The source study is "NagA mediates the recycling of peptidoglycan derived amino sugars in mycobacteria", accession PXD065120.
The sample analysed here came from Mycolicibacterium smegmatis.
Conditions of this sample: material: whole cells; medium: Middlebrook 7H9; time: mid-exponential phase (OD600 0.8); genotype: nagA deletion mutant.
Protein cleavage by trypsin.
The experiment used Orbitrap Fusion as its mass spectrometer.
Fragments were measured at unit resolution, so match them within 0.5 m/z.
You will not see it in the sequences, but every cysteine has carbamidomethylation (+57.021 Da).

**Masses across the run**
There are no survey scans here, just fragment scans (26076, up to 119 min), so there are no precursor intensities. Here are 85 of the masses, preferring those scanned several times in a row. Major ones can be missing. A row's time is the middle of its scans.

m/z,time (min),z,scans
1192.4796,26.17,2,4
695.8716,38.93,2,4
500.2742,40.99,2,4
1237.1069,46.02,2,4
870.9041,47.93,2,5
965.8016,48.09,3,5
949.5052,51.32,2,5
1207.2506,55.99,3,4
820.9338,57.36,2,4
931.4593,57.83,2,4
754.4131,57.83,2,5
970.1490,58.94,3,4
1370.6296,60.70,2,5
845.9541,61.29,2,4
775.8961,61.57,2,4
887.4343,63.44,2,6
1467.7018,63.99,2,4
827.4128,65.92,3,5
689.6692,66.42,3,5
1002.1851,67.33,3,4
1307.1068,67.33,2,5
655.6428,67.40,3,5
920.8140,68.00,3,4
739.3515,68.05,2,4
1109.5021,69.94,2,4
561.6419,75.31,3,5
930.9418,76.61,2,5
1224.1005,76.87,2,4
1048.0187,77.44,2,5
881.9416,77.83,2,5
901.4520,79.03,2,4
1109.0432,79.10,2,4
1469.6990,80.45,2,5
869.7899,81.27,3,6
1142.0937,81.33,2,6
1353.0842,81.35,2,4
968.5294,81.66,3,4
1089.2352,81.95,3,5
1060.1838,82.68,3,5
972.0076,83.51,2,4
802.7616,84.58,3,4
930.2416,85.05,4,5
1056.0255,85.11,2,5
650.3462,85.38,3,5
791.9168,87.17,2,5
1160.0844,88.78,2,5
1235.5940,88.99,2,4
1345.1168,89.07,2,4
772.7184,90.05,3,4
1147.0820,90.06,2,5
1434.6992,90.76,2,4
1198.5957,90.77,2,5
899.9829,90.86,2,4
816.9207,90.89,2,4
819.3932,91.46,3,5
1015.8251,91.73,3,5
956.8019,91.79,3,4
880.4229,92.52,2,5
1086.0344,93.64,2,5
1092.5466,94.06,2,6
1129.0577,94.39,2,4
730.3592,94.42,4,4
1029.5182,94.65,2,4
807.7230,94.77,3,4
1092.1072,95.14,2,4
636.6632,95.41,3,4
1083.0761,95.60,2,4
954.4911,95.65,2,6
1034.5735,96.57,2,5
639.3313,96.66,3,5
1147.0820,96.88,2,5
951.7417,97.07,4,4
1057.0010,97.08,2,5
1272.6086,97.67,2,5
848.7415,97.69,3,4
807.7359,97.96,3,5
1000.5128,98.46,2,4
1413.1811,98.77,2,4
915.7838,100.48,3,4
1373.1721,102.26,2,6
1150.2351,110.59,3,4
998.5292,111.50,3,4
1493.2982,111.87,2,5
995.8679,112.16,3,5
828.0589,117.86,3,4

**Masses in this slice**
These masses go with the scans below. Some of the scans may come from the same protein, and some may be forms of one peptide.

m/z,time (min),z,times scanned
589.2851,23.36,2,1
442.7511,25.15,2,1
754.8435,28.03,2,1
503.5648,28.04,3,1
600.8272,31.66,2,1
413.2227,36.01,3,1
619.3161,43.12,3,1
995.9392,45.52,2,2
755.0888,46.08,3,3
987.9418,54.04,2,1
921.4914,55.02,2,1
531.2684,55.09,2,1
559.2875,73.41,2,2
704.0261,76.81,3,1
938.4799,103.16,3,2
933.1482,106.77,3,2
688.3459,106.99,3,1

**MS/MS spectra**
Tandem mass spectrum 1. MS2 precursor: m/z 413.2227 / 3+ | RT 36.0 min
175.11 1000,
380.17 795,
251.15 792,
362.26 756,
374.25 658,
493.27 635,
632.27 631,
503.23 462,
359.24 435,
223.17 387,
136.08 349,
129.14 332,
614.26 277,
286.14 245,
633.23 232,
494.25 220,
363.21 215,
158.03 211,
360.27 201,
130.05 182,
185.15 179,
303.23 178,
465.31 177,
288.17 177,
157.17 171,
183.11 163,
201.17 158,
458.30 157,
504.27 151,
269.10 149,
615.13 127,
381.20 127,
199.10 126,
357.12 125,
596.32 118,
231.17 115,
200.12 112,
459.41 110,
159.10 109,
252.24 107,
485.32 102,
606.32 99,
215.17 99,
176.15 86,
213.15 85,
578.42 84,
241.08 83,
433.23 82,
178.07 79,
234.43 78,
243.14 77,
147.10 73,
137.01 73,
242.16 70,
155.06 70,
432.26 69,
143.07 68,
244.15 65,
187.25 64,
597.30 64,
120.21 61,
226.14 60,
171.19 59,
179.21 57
Fragment ions:
* 175.11 = y1
* 223.17 = a2
* 251.15 = b2
* 286.14 = y2-NH3
* 303.23 = y2
* 359.24 = b6-H2O(2+)
* 374.25 = y3
* 380.17 = b3
* 381.20 = b3 iso1
* 465.31 = a4
* 493.27 = b4
* 503.23 = y4
* 504.27 = y4 iso1
* 606.32 = b5
* 632.27 = y5
* 633.23 = y5 iso1
Likeliest peptide: HLELIEEAQR
Confidence: 0.99
Lower-ranked matches: none close

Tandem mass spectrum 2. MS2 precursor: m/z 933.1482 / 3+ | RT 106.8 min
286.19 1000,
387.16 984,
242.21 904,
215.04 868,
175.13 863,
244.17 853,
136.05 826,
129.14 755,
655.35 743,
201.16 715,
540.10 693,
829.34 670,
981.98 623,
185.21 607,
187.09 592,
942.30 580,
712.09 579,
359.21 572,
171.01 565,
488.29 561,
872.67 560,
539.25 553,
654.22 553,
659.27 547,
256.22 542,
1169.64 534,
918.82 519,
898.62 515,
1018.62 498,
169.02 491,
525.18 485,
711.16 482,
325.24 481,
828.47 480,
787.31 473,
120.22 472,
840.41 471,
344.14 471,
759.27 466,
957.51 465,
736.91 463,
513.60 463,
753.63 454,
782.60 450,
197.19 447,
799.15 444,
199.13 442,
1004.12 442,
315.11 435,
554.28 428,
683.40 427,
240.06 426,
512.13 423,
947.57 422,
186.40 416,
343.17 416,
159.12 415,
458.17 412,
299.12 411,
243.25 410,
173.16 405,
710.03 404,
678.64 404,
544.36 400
Fragment ions:
* 136.05 = immonium Y
* 175.13 = y1
* 187.09 = a2
* 215.04 = b2
* 286.19 = b3
* 387.16 = y3
* 458.17 = b5
* 829.34 = y7
* 872.67 = y17(2+)
* 942.30 = y8
* 957.51 = y19(2+)
Likeliest peptide: DVAATGNAAIGLSMAGSAALILAAYHPDR
Confidence: 0.90
Lower-ranked matches: none close

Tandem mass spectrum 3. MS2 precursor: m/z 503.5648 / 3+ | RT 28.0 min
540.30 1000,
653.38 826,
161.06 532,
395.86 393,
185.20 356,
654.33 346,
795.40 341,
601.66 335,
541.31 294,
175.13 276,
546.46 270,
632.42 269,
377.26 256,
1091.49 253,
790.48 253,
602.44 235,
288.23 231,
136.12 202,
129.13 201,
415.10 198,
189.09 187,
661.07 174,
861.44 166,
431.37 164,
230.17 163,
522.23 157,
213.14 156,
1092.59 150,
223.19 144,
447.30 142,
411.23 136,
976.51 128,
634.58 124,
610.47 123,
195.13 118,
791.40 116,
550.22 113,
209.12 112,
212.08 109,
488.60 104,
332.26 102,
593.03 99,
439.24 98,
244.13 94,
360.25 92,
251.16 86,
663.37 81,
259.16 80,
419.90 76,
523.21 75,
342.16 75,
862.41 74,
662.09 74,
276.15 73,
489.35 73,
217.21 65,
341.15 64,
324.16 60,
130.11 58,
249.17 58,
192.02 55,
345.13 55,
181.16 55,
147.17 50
Fragment ions:
* 136.12 = immonium Y
* 161.06 = a2
* 175.13 = y1
* 189.09 = b2
* 259.16 = y2-NH3
* 276.15 = y2
* 360.25 = b7(2+) or y3-NH3
* 377.26 = y3
* 395.86 = y6(2+)
* 419.90 = b8-H2O(2+)
* 431.37 = y7(2+)
* 540.30 = y4
* 541.31 = y4 iso1
* 546.46 = y9(2+)
* 610.47 = y10(2+)
* 653.38 = y5
* 654.33 = y5 iso1
* 661.07 = y11(2+)
* 790.48 = y6
* 791.40 = y6 iso1
* 861.44 = y7
* 862.41 = y7 iso1
* 976.51 = y8
* 1091.49 = y9
* 1092.59 = y9 iso1
Likeliest peptide: GMTQDDAHIYTTR
Confidence: 0.99
Lower-ranked matches: none close

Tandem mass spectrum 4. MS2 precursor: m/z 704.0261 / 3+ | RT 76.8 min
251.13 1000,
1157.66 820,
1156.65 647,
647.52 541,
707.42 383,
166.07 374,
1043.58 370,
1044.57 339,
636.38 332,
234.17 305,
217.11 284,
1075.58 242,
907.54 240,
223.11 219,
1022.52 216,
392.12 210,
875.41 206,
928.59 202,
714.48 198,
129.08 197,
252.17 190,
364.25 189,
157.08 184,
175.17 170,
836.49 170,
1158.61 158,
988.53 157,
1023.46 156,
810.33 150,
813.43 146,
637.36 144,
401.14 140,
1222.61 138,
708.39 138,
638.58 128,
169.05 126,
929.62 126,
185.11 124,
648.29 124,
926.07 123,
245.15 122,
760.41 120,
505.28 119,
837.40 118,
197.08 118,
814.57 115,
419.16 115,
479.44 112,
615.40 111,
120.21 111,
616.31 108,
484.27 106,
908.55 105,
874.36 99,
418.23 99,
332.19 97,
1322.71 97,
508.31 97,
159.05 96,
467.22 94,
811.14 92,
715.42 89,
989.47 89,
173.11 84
Fragment ions:
* 120.21 = immonium F
* 175.17 = y1
* 197.08 = b2
* 508.31 = y4
* 636.38 = y6
* 637.36 = y6 iso1
* 707.42 = y7
* 708.39 = y7 iso1
* 810.33 = y16(2+)
* 836.49 = y8
* 837.40 = y8 iso1
* 907.54 = y9
* 908.55 = y9 iso1
* 1022.52 = y10
* 1023.46 = y10 iso1
* 1322.71 = y13
Likeliest peptide: VPFM[Oxidation]LLAGDKDAEAGAVSFR
Confidence: 0.99
Lower-ranked matches: none close

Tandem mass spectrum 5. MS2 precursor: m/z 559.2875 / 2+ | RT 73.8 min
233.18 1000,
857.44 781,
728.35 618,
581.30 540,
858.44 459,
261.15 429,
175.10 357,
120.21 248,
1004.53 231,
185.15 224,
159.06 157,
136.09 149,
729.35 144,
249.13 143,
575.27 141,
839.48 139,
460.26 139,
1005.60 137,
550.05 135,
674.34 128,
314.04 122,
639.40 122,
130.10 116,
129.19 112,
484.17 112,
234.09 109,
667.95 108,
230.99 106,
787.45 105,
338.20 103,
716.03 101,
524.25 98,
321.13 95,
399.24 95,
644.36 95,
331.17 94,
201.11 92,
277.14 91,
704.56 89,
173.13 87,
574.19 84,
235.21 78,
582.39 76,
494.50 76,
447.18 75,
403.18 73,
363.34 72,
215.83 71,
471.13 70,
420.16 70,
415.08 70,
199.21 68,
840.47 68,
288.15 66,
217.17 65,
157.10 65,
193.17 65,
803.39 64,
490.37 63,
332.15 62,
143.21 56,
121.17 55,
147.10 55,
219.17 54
Fragment ions:
* 120.21 = immonium F
* 136.09 = immonium Y
* 157.10 = y1-H2O
* 175.10 = y1
* 233.18 = a2
* 261.15 = b2
* 321.13 = y2-NH3
* 338.20 = y2
* 524.25 = y4
* 581.30 = y5
* 582.39 = y5 iso1
* 728.35 = y6
* 729.35 = y6 iso1
* 857.44 = y7
* 858.44 = y7 iso1
* 1004.53 = y8
* 1005.60 = y8 iso1
Likeliest peptide: LFEFGSVYR
Confidence: 0.99
Lower-ranked matches: none close

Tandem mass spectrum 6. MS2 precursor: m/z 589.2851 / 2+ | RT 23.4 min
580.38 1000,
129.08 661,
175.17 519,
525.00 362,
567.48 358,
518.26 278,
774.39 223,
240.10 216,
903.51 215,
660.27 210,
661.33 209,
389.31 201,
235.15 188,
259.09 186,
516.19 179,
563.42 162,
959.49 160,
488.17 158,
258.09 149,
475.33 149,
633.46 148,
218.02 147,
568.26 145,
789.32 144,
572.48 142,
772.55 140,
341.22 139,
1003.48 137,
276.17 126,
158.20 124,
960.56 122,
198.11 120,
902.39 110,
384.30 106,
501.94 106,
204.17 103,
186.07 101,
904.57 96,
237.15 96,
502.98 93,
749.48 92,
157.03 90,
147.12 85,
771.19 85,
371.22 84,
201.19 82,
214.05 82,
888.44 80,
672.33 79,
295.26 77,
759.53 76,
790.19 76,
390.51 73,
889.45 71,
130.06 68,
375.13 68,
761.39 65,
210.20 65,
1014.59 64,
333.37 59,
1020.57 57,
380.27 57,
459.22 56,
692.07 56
Fragment ions:
* 157.03 = y1-H2O
* 175.17 = y1
* 240.10 = b2-H2O
* 258.09 = b2
* 259.09 = y2-NH3
* 276.17 = y2
* 371.22 = b3-H2O or y3-H2O
* 389.31 = y3
* 390.51 = y3 iso1
* 518.26 = y4
* 525.00 = y8(2+)
* 580.38 = p-H2O(2+)
* 633.46 = y5
* 660.27 = b5
* 761.39 = a6
* 789.32 = b6 or y6
* 902.39 = b7
* 903.51 = y7-NH3
* 904.57 = y7-NH3 iso1
* 1003.48 = b8
Likeliest peptide: EQMRDELTR
Confidence: 0.99
Lower-ranked matches: none close

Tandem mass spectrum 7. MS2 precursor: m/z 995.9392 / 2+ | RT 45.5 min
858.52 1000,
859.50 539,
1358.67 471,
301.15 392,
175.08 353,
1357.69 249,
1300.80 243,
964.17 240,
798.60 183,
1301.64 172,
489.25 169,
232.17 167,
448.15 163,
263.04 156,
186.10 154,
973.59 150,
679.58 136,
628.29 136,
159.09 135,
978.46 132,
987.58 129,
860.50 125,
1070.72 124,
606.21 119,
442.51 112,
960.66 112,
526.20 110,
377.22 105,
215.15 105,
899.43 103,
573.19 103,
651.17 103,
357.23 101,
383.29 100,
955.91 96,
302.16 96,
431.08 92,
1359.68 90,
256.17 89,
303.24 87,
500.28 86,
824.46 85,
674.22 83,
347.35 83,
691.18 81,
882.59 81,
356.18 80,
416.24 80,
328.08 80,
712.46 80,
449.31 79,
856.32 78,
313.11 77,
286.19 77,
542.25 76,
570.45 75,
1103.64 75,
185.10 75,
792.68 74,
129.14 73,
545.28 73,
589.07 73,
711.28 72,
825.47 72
Fragment ions:
* 159.09 = immonium W
* 175.08 = y1
* 186.10 = b2
* 286.19 = y2-NH3
* 301.15 = b3
* 303.24 = y2
* 431.08 = b4-NH3
* 448.15 = b4
* 489.25 = y3
* 542.25 = y4-H2O
* 606.21 = a5
* 674.22 = b6-NH3
* 679.58 = y12(2+)
* 691.18 = b6
* 858.52 = y7
* 859.50 = y7 iso1
* 960.66 = y16(2+)
* 973.59 = y8
* 1300.80 = y11
* 1301.64 = y11 iso1
* 1357.69 = y12
Likeliest peptide: ANDM[Oxidation]WGPTEDPNSAWKR
Confidence: 0.99
Lower-ranked matches: none close

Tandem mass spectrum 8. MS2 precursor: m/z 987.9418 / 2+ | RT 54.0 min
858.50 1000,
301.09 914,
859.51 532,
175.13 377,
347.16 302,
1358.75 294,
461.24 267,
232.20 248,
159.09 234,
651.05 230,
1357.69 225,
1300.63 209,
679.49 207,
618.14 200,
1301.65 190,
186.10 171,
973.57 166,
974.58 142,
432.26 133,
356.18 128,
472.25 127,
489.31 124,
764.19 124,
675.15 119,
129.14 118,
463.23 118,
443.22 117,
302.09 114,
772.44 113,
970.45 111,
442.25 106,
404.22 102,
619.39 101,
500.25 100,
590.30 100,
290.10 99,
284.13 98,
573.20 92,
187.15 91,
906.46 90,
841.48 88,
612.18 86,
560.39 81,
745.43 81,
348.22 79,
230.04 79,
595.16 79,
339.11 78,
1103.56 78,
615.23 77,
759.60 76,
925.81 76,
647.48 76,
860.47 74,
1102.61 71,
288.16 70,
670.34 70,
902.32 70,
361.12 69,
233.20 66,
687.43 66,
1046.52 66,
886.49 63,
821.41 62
Against scan 7, the neutral mass is about 15.99 Da lighter. The peaks in common include scan 7's b3, y1, y3, y7, y8, y11, y12 and y12(2+). Shifted by that mass: scan 7's b4 to 432.26, b6 to 675.15.
Fragment ions:
* 159.09 = immonium W
* 175.13 = y1
* 186.10 = b2
* 284.13 = b3-NH3
* 301.09 = b3
* 404.22 = a4
* 432.26 = b4
* 472.25 = y3-NH3
* 489.31 = y3
* 560.39 = y4
* 590.30 = a5
* 618.14 = b5
* 647.48 = y5
* 651.05 = y11(2+)
* 670.34 = y12-H2O(2+)
* 675.15 = b6
* 679.49 = y12(2+)
* 772.44 = b7 or y13(2+)
* 841.48 = y7-NH3
* 858.50 = y7
* 859.51 = y7 iso1
* 886.49 = y15-H2O(2+)
* 973.57 = y8
* 1102.61 = y9
* 1300.63 = y11
* 1301.65 = y11 iso1
* 1357.69 = y12
Likeliest peptide: ANDMWGPTEDPNSAWKR
Confidence: 0.99
Lower-ranked matches: none close

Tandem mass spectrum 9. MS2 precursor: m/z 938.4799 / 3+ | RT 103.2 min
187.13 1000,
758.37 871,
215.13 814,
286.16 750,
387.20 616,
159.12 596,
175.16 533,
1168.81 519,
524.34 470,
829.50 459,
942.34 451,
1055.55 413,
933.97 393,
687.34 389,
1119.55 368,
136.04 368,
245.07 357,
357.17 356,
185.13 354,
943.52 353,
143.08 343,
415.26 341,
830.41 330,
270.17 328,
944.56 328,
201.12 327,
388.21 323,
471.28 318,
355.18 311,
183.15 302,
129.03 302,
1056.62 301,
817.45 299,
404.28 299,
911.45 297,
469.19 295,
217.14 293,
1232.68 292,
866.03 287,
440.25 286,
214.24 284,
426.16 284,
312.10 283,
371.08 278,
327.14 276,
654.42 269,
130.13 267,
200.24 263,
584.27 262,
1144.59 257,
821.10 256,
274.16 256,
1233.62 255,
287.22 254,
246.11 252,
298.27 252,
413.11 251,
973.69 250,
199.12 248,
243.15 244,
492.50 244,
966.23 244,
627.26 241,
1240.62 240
Against scan 2, the neutral mass is about 16.00 Da heavier. Shared peaks include scan 2's b2, b3, y1, y3 and y7.
Fragment ions:
* 136.04 = immonium Y
* 175.16 = y1
* 187.13 = a2
* 215.13 = b2
* 286.16 = b3
* 357.17 = b4
* 387.20 = y3
* 415.26 = y7(2+)
* 440.25 = b5-H2O
* 524.34 = y4
* 687.34 = y5
* 758.37 = y6
* 829.50 = y7
* 1055.55 = y9
* 1056.62 = y9 iso1
* 1168.81 = y10
Likeliest peptide: DVAATGNAAIGLSM[Oxidation]AGSAALILAAYHPDR
Confidence: 0.90
Lower-ranked matches: none close

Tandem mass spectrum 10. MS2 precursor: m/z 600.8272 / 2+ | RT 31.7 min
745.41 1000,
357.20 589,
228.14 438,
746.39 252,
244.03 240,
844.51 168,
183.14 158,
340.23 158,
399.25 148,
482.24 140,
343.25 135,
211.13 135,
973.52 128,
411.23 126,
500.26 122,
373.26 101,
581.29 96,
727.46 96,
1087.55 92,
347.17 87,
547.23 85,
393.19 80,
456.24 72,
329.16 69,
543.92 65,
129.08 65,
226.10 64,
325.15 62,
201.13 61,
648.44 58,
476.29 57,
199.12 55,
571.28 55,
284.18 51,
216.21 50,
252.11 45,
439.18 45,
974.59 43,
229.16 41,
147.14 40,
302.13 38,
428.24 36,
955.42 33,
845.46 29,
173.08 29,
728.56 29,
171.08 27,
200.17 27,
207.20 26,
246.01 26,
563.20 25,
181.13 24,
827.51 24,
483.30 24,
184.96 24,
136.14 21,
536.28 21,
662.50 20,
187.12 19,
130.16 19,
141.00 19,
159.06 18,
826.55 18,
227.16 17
Fragment ions:
* 129.08 = y1-H2O
* 147.14 = y1
* 211.13 = b2-NH3
* 228.14 = b2
* 340.23 = b3-NH3
* 347.17 = y3
* 357.20 = b3
* 373.26 = y7(2+)
* 428.24 = a4
* 439.18 = b4-NH3
* 456.24 = b4
* 476.29 = y4
* 536.28 = b5-NH3
* 547.23 = y5
* 648.44 = y6
* 727.46 = y7-H2O
* 728.56 = y7-H2O iso1
* 745.41 = y7
* 746.39 = y7 iso1
* 827.51 = y8-NH3
* 844.51 = y8
* 845.46 = y8 iso1
* 973.52 = y9
* 974.59 = y9 iso1
* 1087.55 = y10
Likeliest peptide: INEVPTAETVK
Confidence: 0.99
Lower-ranked matches: none close

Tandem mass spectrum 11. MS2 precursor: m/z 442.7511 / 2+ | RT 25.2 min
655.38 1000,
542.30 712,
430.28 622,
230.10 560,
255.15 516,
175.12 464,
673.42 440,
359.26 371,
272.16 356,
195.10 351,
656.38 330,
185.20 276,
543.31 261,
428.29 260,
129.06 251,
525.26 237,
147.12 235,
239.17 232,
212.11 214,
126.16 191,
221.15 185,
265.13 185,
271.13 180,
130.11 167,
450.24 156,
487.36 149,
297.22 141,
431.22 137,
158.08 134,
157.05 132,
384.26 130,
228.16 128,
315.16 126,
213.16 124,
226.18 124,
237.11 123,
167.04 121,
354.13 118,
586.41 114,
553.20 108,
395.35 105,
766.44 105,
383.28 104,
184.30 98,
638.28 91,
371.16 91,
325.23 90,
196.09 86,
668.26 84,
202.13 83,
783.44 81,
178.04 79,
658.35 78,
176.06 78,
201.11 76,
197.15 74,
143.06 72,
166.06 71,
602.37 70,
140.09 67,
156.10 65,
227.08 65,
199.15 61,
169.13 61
Fragment ions:
* 157.05 = y1-H2O
* 158.08 = y1-NH3
* 175.12 = y1
* 202.13 = a2
* 212.11 = b2-H2O
* 230.10 = b2
* 255.15 = y2-NH3
* 272.16 = y2
* 315.16 = a3
* 325.23 = b3-H2O
* 371.16 = y3
* 428.29 = y4
* 525.26 = y5-NH3
* 542.30 = y5
* 543.31 = y5 iso1
* 655.38 = y6
* 656.38 = y6 iso1
* 766.44 = y7-NH3
* 783.44 = y7
Likeliest peptide: TQINGVPR
Confidence: 0.99
Lower-ranked matches: none close

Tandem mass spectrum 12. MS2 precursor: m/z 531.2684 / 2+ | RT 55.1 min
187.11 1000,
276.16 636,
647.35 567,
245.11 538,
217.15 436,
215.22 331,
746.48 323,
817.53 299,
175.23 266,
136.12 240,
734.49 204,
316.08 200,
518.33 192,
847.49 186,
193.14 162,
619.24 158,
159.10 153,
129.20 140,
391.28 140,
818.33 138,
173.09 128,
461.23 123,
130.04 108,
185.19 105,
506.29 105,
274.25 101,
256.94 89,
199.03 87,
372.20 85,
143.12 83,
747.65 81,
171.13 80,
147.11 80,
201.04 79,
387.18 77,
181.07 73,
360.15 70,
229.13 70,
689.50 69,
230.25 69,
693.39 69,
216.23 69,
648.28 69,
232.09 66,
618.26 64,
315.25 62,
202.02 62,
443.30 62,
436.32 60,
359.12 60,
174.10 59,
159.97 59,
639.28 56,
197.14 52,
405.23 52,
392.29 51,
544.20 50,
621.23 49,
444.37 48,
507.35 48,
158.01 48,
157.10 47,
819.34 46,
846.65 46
Fragment ions:
* 157.10 = y1-H2O
* 175.23 = y1
* 217.15 = a2
* 245.11 = b2
* 274.25 = y2
* 316.08 = b3
* 518.33 = y4
* 544.20 = b5
* 647.35 = y5
* 648.28 = y5 iso1
* 746.48 = y6
* 747.65 = y6 iso1
* 817.53 = y7
Likeliest peptide: DEAVEMIVR
Confidence: 0.99
Lower-ranked matches: none close

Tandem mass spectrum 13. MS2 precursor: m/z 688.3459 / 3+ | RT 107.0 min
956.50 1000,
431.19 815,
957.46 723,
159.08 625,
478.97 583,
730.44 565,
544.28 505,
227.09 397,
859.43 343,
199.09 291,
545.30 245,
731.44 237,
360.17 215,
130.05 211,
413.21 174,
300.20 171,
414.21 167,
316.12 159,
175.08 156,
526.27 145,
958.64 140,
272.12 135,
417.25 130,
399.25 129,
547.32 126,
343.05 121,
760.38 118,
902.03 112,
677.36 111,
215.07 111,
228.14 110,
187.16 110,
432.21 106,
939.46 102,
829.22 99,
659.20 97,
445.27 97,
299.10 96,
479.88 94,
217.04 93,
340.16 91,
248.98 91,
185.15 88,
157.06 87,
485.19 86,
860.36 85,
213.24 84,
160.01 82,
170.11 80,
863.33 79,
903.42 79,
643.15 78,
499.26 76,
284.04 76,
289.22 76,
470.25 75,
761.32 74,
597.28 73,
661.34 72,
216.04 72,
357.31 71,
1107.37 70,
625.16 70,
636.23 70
Fragment ions:
* 157.06 = y1-H2O
* 159.08 = immonium W
* 175.08 = y1
* 272.12 = y2-NH3
* 289.22 = y2
* 316.12 = b2
* 360.17 = y3
* 399.25 = b3-H2O
* 413.21 = y4-H2O
* 417.25 = b3
* 431.19 = y4
* 432.21 = y4 iso1
* 478.97 = y8(2+)
* 526.27 = y5-H2O or y9-H2O(2+)
* 544.28 = y5
* 545.30 = y5 iso1
* 677.36 = b5
* 730.44 = y6
* 731.44 = y6 iso1
* 760.38 = b6-H2O or b12(2+)
* 859.43 = y7
* 860.36 = y7 iso1
* 939.46 = y16(2+) or y8-NH3
* 956.50 = y8
* 957.46 = y8 iso1
* 1107.37 = b9
Likeliest peptide: WETFLTSELPEWLAANR
Confidence: 0.99
Lower-ranked matches: none close

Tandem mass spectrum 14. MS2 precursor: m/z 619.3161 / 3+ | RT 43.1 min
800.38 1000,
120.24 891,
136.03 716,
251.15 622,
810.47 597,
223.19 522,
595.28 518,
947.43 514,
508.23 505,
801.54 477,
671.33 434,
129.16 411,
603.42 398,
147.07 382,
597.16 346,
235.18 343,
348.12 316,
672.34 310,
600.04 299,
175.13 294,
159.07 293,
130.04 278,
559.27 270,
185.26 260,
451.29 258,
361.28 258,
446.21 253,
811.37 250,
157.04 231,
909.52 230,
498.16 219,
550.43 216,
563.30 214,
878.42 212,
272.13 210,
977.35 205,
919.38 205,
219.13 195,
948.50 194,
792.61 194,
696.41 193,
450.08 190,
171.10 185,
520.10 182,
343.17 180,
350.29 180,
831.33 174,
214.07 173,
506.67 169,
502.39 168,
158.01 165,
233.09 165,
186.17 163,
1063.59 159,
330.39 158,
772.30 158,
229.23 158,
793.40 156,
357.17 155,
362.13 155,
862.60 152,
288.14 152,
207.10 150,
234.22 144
Fragment ions:
* 120.24 = immonium F
* 129.16 = y1-H2O
* 136.03 = immonium Y
* 147.07 = y1
* 223.19 = a2
* 251.15 = b2
* 361.28 = y3
* 451.29 = b4
* 498.16 = y4
* 508.23 = b5
* 595.28 = y5
* 671.33 = b6
* 696.41 = y6
* 800.38 = b7
* 801.54 = b7 iso1
* 810.47 = y7
* 811.37 = y7 iso1
* 909.52 = y8
* 947.43 = b8
* 948.50 = b8 iso1
Likeliest peptide: HLEAGYEFVNTPHITK
Confidence: 0.99
Lower-ranked matches: none close

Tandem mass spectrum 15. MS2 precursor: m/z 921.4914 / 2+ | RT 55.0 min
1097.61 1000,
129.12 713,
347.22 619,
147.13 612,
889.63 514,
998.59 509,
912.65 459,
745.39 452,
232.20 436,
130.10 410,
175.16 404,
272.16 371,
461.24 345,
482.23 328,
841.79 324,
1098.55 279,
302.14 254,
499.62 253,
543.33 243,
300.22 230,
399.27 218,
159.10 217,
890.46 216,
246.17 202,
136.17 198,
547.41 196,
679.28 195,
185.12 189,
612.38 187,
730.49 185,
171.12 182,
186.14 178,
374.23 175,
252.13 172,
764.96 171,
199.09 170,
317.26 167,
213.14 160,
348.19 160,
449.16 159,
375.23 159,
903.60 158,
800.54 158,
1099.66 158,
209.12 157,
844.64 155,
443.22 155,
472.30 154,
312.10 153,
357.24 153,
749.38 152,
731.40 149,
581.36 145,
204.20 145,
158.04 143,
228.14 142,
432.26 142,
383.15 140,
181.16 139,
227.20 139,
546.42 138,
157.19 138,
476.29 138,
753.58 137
Against scan 10, this peptide measures about 641.33 Da heavier. The peaks in common include that scan's y1, y3, y4, y5, y7 and y8. Shifted by that mass: that scan's b3 to 998.59 (b8 here), b4 to 1097.61 (b9 here).
Fragment ions:
* 129.12 = y1-H2O
* 147.13 = y1
* 228.14 = y2-H2O
* 246.17 = y2
* 272.16 = a2
* 300.22 = b2
* 347.22 = y3
* 476.29 = y4
* 547.41 = y5
* 745.39 = y7
* 844.64 = y8
* 912.65 = p-H2O(2+)
* 998.59 = b8
* 1097.61 = b9
* 1098.55 = b9 iso1
Likeliest peptide: WIADRINEVPTAETVK
Confidence: 0.99
Lower-ranked matches: none close

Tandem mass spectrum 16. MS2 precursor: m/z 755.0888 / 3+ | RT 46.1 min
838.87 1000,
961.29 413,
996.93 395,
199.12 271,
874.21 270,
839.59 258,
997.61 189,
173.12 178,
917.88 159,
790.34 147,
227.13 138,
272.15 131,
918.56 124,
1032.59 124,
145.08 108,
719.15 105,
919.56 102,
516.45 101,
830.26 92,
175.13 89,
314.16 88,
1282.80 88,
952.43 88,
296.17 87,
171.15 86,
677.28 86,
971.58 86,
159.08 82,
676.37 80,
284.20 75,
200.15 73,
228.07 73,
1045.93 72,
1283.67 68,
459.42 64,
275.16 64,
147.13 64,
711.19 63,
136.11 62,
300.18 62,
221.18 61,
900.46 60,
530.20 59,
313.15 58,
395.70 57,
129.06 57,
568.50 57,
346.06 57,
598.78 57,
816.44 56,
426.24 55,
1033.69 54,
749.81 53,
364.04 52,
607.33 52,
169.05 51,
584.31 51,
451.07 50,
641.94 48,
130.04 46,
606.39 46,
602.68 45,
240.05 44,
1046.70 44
Fragment ions:
* 145.08 = a2
* 173.12 = b2
* 175.13 = y1
* 272.15 = b3
* 719.15 = y15(2+)
* 790.34 = y17(2+)
* 838.87 = y18(2+)
* 874.21 = y19(2+)
* 917.88 = y20(2+)
* 952.43 = y21-H2O(2+) or y21-NH3(2+)
* 961.29 = y21(2+)
* 971.58 = y11
* 996.93 = y22(2+)
Likeliest peptide: TAVASSAPAAPIRVPAGTTAGAAVR
Confidence: 0.90
Lower-ranked matches: none close

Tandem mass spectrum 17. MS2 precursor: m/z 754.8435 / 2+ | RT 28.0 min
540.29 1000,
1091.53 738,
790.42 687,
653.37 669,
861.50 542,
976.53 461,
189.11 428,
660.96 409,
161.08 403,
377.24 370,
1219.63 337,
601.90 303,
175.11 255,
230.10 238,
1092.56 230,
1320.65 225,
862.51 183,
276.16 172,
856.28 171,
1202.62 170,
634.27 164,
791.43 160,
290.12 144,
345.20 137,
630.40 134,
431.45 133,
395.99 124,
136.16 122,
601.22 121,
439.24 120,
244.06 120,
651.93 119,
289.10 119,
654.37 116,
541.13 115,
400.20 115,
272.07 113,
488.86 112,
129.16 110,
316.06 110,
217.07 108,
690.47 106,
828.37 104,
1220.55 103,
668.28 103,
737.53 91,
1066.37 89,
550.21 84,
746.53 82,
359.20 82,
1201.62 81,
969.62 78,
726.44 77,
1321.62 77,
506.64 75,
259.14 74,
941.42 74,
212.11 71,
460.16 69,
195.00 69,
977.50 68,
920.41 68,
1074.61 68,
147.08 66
The same neutral mass as scan 3, in a different charge state and at about the same time. Shared peaks include scan 3's y5, y6, y6(2+), y7, y7(2+), y8, y9 and y11(2+).
Fragment ions:
* 136.16 = immonium Y
* 161.08 = a2
* 175.11 = y1
* 189.11 = b2
* 259.14 = y2-NH3
* 272.07 = b3-H2O
* 276.16 = y2
* 290.12 = b3
* 359.20 = y3-H2O
* 377.24 = y3
* 395.99 = y6(2+)
* 400.20 = b4-H2O
* 431.45 = y7(2+)
* 488.86 = y8(2+)
* 540.29 = y4
* 541.13 = y4 iso1
* 651.93 = y11-H2O(2+)
* 653.37 = y5
* 654.37 = y5 iso1
* 660.96 = y11(2+)
* 726.44 = y12(2+)
* 790.42 = y6
* 791.43 = y6 iso1
* 828.37 = a8
* 856.28 = b8
* 861.50 = y7
* 862.51 = y7 iso1
* 941.42 = a9
* 969.62 = b9
* 976.53 = y8
* 977.50 = y8 iso1
* 1074.61 = y9-NH3
* 1091.53 = y9
* 1092.56 = y9 iso1
* 1201.62 = y10-H2O
* 1202.62 = y10-NH3
* 1219.63 = y10
* 1220.55 = y10 iso1
* 1320.65 = y11
* 1321.62 = y11 iso1
Likeliest peptide: GMTQDDAHIYTTR
Confidence: 0.99
Lower-ranked matches: none close

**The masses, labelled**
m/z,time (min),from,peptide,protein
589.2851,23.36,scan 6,EQMRDELTR,thrS
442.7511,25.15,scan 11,TQINGVPR,thrS
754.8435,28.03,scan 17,GMTQDDAHIYTTR,thrS
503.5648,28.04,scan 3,GMTQDDAHIYTTR,thrS
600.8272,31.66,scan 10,INEVPTAETVK,thrS
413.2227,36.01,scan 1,HLELIEEAQR,thrS
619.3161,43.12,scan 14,HLEAGYEFVNTPHITK,thrS
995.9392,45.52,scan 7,ANDM[Oxidation]WGPTEDPNSAWKR,fbpB
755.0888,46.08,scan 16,TAVASSAPAAPIRVPAGTTAGAAVR,thrS
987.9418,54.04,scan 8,ANDMWGPTEDPNSAWKR,fbpB
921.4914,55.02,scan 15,WIADRINEVPTAETVK,thrS
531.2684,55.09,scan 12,DEAVEMIVR,thrS
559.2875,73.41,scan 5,LFEFGSVYR,thrS
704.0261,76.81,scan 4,VPFM[Oxidation]LLAGDKDAEAGAVSFR,thrS
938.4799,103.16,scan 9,DVAATGNAAIGLSM[Oxidation]AGSAALILAAYHPDR,fbpB
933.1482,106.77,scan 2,DVAATGNAAIGLSMAGSAALILAAYHPDR,fbpB
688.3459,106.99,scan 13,WETFLTSELPEWLAANR,fbpB

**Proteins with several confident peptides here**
- Scans 1, 3, 4, 5, 6, 10, 11, 12, 14, 15, 16 and 17: 11 peptides of Threonine--tRNA ligase (thrS, A0QWG2). These scans cover residues 2-26, 250-259, 304-319, 387-395, 410-431, 623-642 and 647-679 of its 684 residues.
- Scans 2, 7, 8, 9 and 13: 3 peptides of Diacylglycerol acyltransferase/mycolyltransferase Ag85B (fbpB, A0QU51). These scans cover residues 137-182 and 216-232 of its 325 residues.